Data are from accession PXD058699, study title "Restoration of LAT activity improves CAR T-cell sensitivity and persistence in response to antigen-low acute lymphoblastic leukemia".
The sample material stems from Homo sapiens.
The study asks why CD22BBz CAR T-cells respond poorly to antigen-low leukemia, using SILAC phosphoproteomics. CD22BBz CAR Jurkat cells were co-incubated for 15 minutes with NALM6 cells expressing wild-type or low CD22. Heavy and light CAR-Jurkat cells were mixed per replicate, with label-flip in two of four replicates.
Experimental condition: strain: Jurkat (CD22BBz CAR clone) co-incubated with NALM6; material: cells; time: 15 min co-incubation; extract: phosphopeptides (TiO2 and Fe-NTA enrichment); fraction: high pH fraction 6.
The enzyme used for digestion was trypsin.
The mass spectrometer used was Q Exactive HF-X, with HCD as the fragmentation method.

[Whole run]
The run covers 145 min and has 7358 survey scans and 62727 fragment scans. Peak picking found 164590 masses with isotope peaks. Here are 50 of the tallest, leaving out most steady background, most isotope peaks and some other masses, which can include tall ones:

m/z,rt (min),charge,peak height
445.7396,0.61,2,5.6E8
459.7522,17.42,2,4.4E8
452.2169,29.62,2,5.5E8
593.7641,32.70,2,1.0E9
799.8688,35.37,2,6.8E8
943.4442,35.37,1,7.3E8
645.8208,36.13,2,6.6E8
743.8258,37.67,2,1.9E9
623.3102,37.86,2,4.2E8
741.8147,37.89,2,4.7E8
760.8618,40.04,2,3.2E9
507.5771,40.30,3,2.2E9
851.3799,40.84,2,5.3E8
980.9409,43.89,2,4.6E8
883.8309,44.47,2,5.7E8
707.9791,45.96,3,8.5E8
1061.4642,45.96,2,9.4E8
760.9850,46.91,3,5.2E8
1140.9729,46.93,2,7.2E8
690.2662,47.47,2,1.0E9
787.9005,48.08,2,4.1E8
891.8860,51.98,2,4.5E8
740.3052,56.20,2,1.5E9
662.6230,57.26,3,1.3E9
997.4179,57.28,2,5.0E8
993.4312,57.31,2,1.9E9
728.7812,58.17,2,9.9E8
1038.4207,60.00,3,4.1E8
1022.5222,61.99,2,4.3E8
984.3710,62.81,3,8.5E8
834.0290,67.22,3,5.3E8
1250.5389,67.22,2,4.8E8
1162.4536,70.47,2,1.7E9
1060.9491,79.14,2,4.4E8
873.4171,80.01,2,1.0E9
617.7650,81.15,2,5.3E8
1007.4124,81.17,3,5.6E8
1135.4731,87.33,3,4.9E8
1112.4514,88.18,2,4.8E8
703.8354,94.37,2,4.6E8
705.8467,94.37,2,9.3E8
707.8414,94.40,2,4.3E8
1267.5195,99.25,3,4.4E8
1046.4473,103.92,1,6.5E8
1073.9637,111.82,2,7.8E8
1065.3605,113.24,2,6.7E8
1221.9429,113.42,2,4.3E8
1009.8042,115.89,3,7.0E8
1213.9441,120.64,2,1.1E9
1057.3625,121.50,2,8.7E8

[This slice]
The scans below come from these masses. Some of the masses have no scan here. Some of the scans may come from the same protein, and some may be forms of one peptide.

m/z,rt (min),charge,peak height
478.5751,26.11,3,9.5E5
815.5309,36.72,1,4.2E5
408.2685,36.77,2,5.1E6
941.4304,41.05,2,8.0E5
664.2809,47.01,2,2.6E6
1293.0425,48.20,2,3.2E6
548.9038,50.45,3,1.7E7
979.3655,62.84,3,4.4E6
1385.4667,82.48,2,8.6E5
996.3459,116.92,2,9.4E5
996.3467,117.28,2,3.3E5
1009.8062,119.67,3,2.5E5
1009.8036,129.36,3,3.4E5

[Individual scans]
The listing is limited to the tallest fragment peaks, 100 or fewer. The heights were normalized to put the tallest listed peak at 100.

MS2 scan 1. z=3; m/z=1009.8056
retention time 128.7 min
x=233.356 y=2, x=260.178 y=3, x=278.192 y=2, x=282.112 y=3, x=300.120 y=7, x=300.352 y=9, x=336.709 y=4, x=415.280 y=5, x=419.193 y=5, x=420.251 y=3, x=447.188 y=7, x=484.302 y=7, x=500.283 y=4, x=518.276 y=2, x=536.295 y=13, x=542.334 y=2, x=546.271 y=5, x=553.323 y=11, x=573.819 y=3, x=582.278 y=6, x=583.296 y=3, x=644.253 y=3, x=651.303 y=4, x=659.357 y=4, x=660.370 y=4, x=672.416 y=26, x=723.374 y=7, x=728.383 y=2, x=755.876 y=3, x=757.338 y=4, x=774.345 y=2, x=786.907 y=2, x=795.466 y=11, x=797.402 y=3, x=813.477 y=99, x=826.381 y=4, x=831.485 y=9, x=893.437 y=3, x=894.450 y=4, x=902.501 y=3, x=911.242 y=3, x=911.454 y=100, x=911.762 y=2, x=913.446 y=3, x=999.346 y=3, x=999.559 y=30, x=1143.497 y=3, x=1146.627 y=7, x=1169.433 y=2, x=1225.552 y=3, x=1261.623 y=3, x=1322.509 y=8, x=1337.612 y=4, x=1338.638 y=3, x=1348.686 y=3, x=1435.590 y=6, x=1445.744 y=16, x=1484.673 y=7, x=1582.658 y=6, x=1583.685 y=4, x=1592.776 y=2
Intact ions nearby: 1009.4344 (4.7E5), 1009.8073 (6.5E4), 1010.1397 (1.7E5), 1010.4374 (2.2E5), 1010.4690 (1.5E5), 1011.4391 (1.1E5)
Candidate: K(+4.03)TSFDQDS(+79.97)DVDIFPSDFPTEPPSLPR(+6.02) (prob. 85%)
Annotated peaks:
999.559,y9
672.416,y6
1445.744,y13
1322.509,b11
300.120,internal PSD
447.188,internal FPSD
1484.673,b13-H3PO4
1146.627,y10
723.374,y13²⁺
1435.590,b12
1582.658,b13
1337.612,b12-H3PO4
336.709,y6²⁺
500.283,y9²⁺
826.381,b7
573.819,y10²⁺
583.296,b5
902.501,y8
1348.686,y12
278.192,y2
1592.776,y14

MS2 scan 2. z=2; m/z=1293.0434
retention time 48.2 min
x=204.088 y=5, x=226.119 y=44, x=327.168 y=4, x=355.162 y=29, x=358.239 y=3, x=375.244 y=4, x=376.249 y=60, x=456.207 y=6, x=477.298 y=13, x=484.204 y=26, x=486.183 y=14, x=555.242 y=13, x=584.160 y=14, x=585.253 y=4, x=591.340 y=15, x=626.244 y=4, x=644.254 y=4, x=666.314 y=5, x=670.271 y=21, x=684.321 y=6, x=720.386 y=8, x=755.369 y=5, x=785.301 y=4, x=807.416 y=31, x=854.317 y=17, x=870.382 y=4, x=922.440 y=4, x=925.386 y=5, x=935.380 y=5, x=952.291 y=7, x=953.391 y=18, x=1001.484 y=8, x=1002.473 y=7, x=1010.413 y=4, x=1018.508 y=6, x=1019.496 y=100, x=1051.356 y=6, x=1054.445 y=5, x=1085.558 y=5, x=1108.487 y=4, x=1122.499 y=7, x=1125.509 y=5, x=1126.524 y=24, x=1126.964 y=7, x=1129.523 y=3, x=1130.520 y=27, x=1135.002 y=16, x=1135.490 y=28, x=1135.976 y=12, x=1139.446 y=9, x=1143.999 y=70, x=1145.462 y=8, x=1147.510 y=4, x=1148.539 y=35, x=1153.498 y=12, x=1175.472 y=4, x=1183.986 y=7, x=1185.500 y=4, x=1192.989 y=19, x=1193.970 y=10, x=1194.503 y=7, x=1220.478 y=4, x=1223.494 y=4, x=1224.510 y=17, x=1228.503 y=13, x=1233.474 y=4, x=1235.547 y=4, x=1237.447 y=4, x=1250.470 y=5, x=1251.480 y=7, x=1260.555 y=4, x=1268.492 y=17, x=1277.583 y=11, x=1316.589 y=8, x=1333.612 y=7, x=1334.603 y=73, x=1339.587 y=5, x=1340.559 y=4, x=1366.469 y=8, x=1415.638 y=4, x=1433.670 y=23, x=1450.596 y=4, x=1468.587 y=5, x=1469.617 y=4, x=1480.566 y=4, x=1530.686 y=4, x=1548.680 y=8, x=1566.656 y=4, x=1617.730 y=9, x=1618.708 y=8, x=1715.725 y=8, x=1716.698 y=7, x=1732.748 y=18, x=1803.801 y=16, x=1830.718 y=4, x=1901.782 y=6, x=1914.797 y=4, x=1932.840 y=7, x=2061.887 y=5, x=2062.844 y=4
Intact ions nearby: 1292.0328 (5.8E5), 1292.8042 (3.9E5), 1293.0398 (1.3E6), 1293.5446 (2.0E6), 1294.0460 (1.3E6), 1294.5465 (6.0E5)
Candidate: VTPQEEADS(+79.97)DVGEEPDSENTPQK(+4.03) (prob. 99%)
Annotated peaks:
1019.496,y9
1334.603,y12
1143.999,y21-H3PO4²⁺
376.249,y3
226.119,internal PQ
1148.539,y10
807.416,y7
355.162,internal PQE
1130.520,y10-H2O
484.204,internal PQEE
1433.670,y13
670.271,internal PQEEAD
1192.989,y21²⁺
1732.748,y16-H3PO4
1803.801,y17-H3PO4
591.340,y5
555.242,internal PQEEA
477.298,y4
1153.498,b11-H3PO4
1277.583,y11
1617.730,y15-H3PO4
1001.484,y9-H2O
720.386,y6
1316.589,y12-H2O
1002.473,y9-NH3
1932.840,y18-H3PO4
1251.480,b11
1183.986,y21-H2O²⁺
684.321,b6
456.207,internal TPQE
666.314,b6-H2O
2061.887,y19-H3PO4
1054.445,b10-H3PO4
1530.686,y14-H2O
1830.718,y16
644.254,internal PDSENT
327.168,internal TPQ
1233.474,b11-H2O
922.440,y8
870.382,b8
1260.555,y11-NH3
358.239,y3-H2O

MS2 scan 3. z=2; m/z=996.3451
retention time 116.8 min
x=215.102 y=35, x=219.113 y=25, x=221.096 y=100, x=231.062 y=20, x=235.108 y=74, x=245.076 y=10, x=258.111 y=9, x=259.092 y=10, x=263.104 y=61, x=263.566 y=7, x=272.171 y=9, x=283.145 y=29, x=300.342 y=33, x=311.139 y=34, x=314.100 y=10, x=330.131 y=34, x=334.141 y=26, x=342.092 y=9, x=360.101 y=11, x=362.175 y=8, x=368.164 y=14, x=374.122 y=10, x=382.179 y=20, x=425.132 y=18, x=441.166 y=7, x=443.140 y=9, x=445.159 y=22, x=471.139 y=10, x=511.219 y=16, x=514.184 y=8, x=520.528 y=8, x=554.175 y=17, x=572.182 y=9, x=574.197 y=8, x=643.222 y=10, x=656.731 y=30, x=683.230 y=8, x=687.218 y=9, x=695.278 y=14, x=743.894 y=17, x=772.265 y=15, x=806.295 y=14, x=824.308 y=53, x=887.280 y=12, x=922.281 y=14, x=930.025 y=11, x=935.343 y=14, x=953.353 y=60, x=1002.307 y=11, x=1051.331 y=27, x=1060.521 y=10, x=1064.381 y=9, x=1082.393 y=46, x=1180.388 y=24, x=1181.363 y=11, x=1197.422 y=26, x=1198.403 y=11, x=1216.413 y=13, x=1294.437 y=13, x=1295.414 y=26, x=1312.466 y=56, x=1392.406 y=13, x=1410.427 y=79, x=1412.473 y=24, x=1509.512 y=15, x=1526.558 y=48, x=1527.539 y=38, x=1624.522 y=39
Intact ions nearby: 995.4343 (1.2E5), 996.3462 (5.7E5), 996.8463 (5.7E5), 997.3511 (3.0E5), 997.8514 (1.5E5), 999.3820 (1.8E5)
Candidate: YFAES(+79.97)DEEEDDVDFAM (prob. 99%)
Annotated peaks:
221.096,y2
1410.427,b11
235.108,internal DF-CO
263.104,internal DF
953.353,b8-H3PO4
824.308,b7-H3PO4
1526.558,b13-H3PO4
1082.393,b9-H3PO4
1624.522,b13
215.102,internal DV
311.139,b2
330.131,internal DDV
283.145,a2
1051.331,b8
334.141,internal DFA
1197.422,b10-H3PO4
219.113,internal FA
445.159,internal DDVD
382.179,b3
231.062,internal DD
511.219,b4
368.164,y3
922.281,b7
1392.406,b11-H2O
360.101,internal EDD
259.092,internal EE
245.076,internal DE
374.122,internal DEE
342.092,internal EDD-H2O

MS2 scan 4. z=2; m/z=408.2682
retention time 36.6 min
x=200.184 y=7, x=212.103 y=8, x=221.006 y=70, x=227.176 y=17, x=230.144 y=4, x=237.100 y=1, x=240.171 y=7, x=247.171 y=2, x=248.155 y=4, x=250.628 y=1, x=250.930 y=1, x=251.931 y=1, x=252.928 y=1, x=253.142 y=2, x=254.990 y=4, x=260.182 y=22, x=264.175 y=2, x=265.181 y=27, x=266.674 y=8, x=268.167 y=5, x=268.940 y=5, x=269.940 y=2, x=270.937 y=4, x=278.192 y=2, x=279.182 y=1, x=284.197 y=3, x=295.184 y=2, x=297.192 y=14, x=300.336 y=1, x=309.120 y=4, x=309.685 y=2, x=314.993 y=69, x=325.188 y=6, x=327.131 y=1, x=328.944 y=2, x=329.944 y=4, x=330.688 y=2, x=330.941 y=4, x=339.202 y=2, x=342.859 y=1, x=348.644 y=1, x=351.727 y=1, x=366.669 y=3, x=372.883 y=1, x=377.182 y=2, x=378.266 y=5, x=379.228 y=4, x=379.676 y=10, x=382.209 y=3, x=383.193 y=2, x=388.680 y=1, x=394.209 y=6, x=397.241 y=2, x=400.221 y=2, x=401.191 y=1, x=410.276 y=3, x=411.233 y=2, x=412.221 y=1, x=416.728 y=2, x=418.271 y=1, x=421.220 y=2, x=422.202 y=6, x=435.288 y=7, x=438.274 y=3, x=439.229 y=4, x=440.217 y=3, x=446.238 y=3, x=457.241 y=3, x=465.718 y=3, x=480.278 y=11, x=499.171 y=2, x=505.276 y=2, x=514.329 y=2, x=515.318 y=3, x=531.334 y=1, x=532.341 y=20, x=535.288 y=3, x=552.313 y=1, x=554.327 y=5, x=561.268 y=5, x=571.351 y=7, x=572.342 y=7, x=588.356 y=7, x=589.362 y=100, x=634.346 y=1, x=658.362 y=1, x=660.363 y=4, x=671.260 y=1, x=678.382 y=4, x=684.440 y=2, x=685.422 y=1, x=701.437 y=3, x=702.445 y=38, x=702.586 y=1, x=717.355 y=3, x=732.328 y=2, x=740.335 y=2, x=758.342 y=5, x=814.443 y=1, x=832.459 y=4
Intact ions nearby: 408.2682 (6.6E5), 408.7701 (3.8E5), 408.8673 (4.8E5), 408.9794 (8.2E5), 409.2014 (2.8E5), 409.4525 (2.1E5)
Candidate: ILGPGLNK(+4.03) (prob. 99%)
Annotated peaks:
589.362,y6
702.445,y7
265.181,y2
532.341,y5
227.176,b2
266.674,y5²⁺
212.103,internal GPG
435.288,y4
325.188,internal LGPG
378.266,y3
268.167,internal LGP
248.155,y2-NH3
284.197,b3
382.209,internal PGLN
438.274,b5
515.318,y5-NH3
410.276,a5
247.171,y2-H2O
295.184,y6²⁺
351.727,y7²⁺
685.422,y7-NH3

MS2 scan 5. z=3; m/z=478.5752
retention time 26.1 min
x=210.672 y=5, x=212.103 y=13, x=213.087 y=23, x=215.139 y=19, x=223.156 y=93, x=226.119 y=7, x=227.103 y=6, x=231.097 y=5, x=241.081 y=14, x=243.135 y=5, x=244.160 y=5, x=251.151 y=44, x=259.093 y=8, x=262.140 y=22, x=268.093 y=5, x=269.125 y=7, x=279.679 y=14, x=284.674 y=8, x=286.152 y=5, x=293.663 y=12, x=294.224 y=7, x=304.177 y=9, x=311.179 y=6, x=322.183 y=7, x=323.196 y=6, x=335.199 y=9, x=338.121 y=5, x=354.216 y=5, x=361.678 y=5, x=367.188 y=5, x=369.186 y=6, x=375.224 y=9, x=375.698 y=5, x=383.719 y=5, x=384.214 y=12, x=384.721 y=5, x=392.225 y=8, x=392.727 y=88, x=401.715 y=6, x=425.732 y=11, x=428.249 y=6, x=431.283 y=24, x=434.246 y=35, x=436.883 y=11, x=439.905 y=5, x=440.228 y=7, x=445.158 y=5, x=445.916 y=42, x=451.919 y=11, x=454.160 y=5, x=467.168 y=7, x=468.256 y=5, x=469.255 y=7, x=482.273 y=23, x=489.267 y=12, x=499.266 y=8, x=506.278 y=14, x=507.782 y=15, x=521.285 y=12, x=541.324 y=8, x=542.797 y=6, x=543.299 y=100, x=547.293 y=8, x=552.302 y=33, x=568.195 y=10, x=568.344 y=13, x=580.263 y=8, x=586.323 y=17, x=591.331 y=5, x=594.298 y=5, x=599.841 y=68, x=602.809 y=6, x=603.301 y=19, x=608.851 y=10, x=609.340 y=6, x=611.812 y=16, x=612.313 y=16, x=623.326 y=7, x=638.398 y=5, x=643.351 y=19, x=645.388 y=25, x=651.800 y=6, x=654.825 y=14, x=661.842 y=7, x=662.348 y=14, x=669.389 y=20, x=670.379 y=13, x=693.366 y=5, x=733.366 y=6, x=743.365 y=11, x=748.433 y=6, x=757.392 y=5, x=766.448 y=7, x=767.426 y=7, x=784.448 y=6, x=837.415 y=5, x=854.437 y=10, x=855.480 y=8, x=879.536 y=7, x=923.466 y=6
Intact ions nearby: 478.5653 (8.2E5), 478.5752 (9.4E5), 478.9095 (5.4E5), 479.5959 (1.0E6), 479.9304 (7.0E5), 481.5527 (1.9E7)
Candidate: HIAFT(+79.97)PESQR(+6.02)R(+6.02) (prob. 99%)
Annotated peaks:
543.299,y9-H3PO4²⁺
223.156,a2
392.727,y6²⁺
599.841,y10-H3PO4²⁺
251.151,b2
445.916,precursor-H3PO4³⁺
434.246,y7-H3PO4²⁺
669.389,y5-H2O
507.782,y8-H3PO4²⁺
279.679,y4²⁺
384.214,y6-NH3²⁺
335.199,y5-H2O²⁺
304.177,b3-H2O
541.324,y4-NH3
767.426,y6-NH3
766.448,y6-H2O
322.183,b3
469.255,b4
227.103,internal PE
784.448,y6
383.719,y6-H2O²⁺

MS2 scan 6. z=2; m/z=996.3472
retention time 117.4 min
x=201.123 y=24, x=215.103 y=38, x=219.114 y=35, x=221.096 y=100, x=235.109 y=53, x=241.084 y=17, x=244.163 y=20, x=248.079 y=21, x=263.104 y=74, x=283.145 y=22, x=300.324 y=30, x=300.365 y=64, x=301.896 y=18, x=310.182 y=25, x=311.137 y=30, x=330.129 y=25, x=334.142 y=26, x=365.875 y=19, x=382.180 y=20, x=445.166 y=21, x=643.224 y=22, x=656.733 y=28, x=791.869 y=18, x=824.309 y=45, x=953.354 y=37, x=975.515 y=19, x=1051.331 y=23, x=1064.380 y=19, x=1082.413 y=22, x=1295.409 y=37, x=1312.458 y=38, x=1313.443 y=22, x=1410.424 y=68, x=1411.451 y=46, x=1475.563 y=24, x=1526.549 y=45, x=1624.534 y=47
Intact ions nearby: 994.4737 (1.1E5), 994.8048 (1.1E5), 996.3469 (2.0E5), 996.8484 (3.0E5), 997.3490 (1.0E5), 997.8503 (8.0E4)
The same precursor as scan 3. Shared peaks include that scan's b2, b3, b8, b11, b13 and y2.
Candidate: YFAES(+79.97)DEEEDDVDFAM (prob. 99%)
Annotated peaks:
221.096,y2
263.104,internal DF
1410.424,b11
235.109,internal DF-CO
1624.534,b13
1526.549,b13-H3PO4
824.309,b7-H3PO4
1312.458,b11-H3PO4
215.103,internal DV
953.354,b8-H3PO4
1295.409,b10
219.114,internal FA
311.137,b2
334.142,internal DFA
330.129,internal DDV
1051.331,b8
283.145,a2
1082.413,b9-H3PO4
382.180,b3

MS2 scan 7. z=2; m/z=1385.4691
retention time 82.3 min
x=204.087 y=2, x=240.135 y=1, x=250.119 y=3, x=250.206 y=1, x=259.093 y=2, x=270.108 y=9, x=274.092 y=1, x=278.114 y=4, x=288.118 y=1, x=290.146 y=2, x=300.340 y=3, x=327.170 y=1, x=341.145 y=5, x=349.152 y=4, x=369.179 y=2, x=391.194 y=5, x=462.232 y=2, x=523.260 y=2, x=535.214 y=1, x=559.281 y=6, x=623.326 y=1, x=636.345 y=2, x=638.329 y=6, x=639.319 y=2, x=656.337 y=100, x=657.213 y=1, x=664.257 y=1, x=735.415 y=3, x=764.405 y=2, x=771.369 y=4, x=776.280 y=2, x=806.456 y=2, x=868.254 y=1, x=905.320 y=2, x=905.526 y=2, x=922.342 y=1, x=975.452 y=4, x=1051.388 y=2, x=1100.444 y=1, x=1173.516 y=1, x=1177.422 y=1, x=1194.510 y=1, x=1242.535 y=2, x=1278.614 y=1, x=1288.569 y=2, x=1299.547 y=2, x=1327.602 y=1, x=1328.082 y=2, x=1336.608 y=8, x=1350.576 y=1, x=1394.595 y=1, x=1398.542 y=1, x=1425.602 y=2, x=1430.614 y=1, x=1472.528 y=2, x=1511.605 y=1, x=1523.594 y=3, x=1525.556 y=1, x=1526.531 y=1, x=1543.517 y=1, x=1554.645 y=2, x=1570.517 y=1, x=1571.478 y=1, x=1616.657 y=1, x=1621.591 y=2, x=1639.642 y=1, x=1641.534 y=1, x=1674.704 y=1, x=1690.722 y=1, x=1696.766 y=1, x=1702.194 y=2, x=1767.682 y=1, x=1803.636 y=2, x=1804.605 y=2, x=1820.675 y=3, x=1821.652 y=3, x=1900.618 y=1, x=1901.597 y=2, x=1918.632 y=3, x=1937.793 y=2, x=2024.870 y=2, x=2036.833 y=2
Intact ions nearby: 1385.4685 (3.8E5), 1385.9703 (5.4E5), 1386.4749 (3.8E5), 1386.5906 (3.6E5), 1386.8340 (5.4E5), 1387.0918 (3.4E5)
Candidate: NYAGEEEEEGS(+79.97)GS(+79.97)S(+79.97)EGFDPPATDR (prob. 95%)
Annotated peaks:
656.337,y6
270.108,internal ATD-H2O
559.281,y5
638.329,y6-H2O
391.194,y3
771.369,y7
975.452,y9
349.152,b3
278.114,b2
250.119,a2
290.146,y2
462.232,y4
1051.388,b9
259.093,internal EE
1901.597,b17-H3PO4
905.320,b8-NH3
776.280,b7-NH3
535.214,b5
288.118,internal ATD
664.257,b6
922.342,b8
1173.516,y11-H3PO4
1177.422,b11-H3PO4

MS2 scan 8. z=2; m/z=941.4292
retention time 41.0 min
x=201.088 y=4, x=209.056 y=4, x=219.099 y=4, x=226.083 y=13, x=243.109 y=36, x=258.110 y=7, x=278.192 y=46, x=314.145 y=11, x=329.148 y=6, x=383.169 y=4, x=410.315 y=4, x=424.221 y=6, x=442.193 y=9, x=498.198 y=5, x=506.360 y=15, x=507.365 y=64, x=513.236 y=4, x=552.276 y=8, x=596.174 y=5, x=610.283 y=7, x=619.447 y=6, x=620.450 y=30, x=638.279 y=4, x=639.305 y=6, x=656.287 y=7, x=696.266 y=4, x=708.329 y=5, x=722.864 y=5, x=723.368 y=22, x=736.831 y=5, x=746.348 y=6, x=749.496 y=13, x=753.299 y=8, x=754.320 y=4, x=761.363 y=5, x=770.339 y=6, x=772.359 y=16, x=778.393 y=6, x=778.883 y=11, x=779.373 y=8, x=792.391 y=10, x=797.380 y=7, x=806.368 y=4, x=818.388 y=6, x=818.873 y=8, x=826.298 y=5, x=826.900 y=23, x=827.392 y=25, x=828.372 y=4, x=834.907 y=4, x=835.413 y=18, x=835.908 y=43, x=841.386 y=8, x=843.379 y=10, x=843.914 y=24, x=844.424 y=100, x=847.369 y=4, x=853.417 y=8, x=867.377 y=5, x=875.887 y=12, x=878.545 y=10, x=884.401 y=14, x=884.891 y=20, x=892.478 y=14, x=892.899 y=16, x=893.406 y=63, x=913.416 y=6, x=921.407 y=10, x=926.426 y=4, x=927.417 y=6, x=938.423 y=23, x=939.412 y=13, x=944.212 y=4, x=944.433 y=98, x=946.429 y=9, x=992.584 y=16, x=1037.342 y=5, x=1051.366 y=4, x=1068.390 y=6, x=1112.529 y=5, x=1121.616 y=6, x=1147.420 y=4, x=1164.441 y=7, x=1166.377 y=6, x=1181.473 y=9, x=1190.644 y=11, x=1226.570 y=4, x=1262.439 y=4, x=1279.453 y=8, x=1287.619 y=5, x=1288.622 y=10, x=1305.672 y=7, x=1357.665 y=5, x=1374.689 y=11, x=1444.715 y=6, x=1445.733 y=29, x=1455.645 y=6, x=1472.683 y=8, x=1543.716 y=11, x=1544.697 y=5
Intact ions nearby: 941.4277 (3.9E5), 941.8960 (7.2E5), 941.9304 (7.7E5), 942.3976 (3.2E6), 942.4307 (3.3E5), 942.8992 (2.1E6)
Candidate: AGEAPTENPAPPTQQSSAE (prob. 90%)
Annotated peaks:
944.433,y9
938.423,b10
921.407,b10-NH3
1472.683,b15-NH3
753.299,b8-NH3
656.287,b7
258.110,b3
927.417,y9-NH3
770.339,b8
329.148,b4
1112.529,y11
867.377,b9
219.099,y2
201.088,y2-H2O
847.369,y8
926.426,y9-H2O
638.279,b7-H2O
1226.570,y12

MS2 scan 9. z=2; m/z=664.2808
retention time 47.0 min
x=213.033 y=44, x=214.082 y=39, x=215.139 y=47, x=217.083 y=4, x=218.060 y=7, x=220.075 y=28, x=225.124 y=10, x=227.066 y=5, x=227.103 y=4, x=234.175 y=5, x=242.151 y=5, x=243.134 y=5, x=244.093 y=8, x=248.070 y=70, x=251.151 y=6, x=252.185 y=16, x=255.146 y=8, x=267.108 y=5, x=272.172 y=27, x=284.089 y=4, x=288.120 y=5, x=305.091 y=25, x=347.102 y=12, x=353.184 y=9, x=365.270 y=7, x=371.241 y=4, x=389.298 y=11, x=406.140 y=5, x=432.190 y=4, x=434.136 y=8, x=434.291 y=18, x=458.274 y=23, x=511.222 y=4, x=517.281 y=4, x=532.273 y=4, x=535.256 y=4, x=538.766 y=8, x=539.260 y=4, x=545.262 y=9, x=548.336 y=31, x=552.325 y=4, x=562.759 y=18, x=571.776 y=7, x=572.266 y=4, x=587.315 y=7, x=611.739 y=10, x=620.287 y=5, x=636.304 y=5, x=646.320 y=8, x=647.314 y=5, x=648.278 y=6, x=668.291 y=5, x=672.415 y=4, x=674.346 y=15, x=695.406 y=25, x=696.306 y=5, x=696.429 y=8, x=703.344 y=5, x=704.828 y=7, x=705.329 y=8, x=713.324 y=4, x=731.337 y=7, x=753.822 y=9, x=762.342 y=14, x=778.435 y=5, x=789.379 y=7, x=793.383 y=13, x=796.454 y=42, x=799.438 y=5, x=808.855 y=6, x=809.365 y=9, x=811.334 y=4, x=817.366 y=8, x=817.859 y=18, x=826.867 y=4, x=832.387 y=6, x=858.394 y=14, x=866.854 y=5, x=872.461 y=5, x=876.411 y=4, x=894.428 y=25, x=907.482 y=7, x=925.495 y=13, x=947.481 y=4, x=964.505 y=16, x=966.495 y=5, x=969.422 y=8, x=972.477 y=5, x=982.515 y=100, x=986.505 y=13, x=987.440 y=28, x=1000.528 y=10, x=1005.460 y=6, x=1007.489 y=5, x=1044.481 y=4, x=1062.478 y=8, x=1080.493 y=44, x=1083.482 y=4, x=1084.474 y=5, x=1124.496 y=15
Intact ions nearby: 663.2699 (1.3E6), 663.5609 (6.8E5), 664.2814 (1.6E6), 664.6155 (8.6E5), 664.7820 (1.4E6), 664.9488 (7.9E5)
Candidate: SC(+57.02)GETFNS(+79.97)ITK(+4.03) (prob. 98%)
Annotated peaks:
982.515,y9-H3PO4
248.070,b2
215.139,internal IT
1080.493,y9
796.454,y7-H3PO4
548.336,y5-H3PO4
220.075,a2
305.091,b3
695.406,y6-H3PO4
894.428,y7
434.291,y4-H3PO4
252.185,y2
793.383,y6
925.495,y8-H3PO4
347.102,internal C(+57.02)GE
434.136,b4
646.320,y5
1062.478,y9-H2O
218.060,internal C(+57.02)G
365.270,y3
571.776,y10-H3PO4²⁺
1005.460,y8-H2O
234.175,y2-H2O
406.140,a4
288.120,internal GET
876.411,y7-H2O
532.273,y4

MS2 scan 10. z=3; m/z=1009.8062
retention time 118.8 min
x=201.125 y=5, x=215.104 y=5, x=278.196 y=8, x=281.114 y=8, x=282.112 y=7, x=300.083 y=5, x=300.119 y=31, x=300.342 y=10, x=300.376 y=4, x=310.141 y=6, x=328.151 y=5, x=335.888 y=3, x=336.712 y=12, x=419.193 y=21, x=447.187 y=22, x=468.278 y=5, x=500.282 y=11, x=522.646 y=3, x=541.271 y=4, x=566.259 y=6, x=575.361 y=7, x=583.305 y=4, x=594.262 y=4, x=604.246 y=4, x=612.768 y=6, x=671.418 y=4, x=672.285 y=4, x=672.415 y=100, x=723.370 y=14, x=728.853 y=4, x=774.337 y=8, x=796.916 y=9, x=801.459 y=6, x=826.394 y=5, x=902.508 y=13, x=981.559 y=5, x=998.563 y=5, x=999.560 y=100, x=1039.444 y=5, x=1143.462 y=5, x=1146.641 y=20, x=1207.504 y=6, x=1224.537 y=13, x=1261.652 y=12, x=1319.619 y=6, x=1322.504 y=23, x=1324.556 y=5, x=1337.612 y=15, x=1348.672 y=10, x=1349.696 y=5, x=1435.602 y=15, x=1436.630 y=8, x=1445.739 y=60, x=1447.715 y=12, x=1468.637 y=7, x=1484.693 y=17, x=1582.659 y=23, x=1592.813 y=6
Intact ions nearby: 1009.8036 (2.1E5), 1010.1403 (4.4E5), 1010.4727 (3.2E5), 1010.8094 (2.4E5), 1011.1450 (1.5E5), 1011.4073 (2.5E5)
Same precursor as scan 1, but 10 min earlier. Shared peaks include that scan's y6²⁺, y8, y9, y9²⁺, y10, y12, y13 and y13²⁺.
Candidate: K(+4.03)TSFDQDS(+79.97)DVDIFPSDFPTEPPSLPR(+6.02) (prob. 99%)
Annotated peaks:
672.415,y6
999.560,y9
1445.739,y13
300.119,internal PSD
1582.659,b13
1322.504,b11
447.187,internal FPSD
1146.641,y10
1484.693,b13-H3PO4
1435.602,b12
1337.612,b12-H3PO4
723.370,y13²⁺
902.508,y8
1224.537,b11-H3PO4
336.712,y6²⁺
1261.652,y11
500.282,y9²⁺
1348.672,y12
796.916,y14²⁺
278.196,y2
575.361,y5
801.459,y7
310.141,internal PTE-H2O
612.768,b11-H3PO4²⁺
1592.813,y14
328.151,internal PTE
215.104,internal DV
981.559,y9-H2O
468.278,b4
201.125,internal SL
826.394,b7
583.305,b5
604.246,b10²⁺

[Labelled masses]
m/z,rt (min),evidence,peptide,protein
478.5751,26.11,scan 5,HIAFT(+79.97)PESQR(+6.02)R(+6.02),PPP6R3
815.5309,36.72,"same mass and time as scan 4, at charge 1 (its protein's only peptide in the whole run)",ILGPGLNK(+4.03),RPL10A (rests on one peptide)
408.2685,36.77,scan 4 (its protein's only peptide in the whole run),ILGPGLNK(+4.03),RPL10A (rests on one peptide)
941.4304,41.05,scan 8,AGEAPTENPAPPTQQSSAE,YBX3
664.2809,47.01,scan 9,SC(+57.02)GETFNS(+79.97)ITK(+4.03),FGD3
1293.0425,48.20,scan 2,VTPQEEADS(+79.97)DVGEEPDSENTPQK(+4.03),FGD3
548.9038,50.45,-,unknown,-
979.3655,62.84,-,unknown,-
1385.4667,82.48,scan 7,NYAGEEEEEGS(+79.97)GS(+79.97)S(+79.97)EGFDPPATDR,YBX3
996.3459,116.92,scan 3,YFAES(+79.97)DEEEDDVDFAM,TOP2B
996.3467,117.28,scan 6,YFAES(+79.97)DEEEDDVDFAM,TOP2B
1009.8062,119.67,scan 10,K(+4.03)TSFDQDS(+79.97)DVDIFPSDFPTEPPSLPR(+6.02),TOP2B
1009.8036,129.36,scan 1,K(+4.03)TSFDQDS(+79.97)DVDIFPSDFPTEPPSLPR(+6.02),TOP2B

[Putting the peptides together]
- Scans 1, 3, 6 and 10: 2 peptides of DNA topoisomerase 2-beta (TOP2B, Q02880). These scans cover residues 1574-1599 and 1609-1624 of its 1626 residues.
- Scans 2 and 9: 2 peptides of FYVE, RhoGEF and PH domain-containing protein 3 (FGD3, Q5JSP0). These scans cover residues 120-142 and 540-550 of its 725 residues.
- Scans 7 and 8: 2 peptides of Y-box-binding protein 3 (YBX3, P16989). These scans cover residues 191-214 and 354-372 of its 372 residues.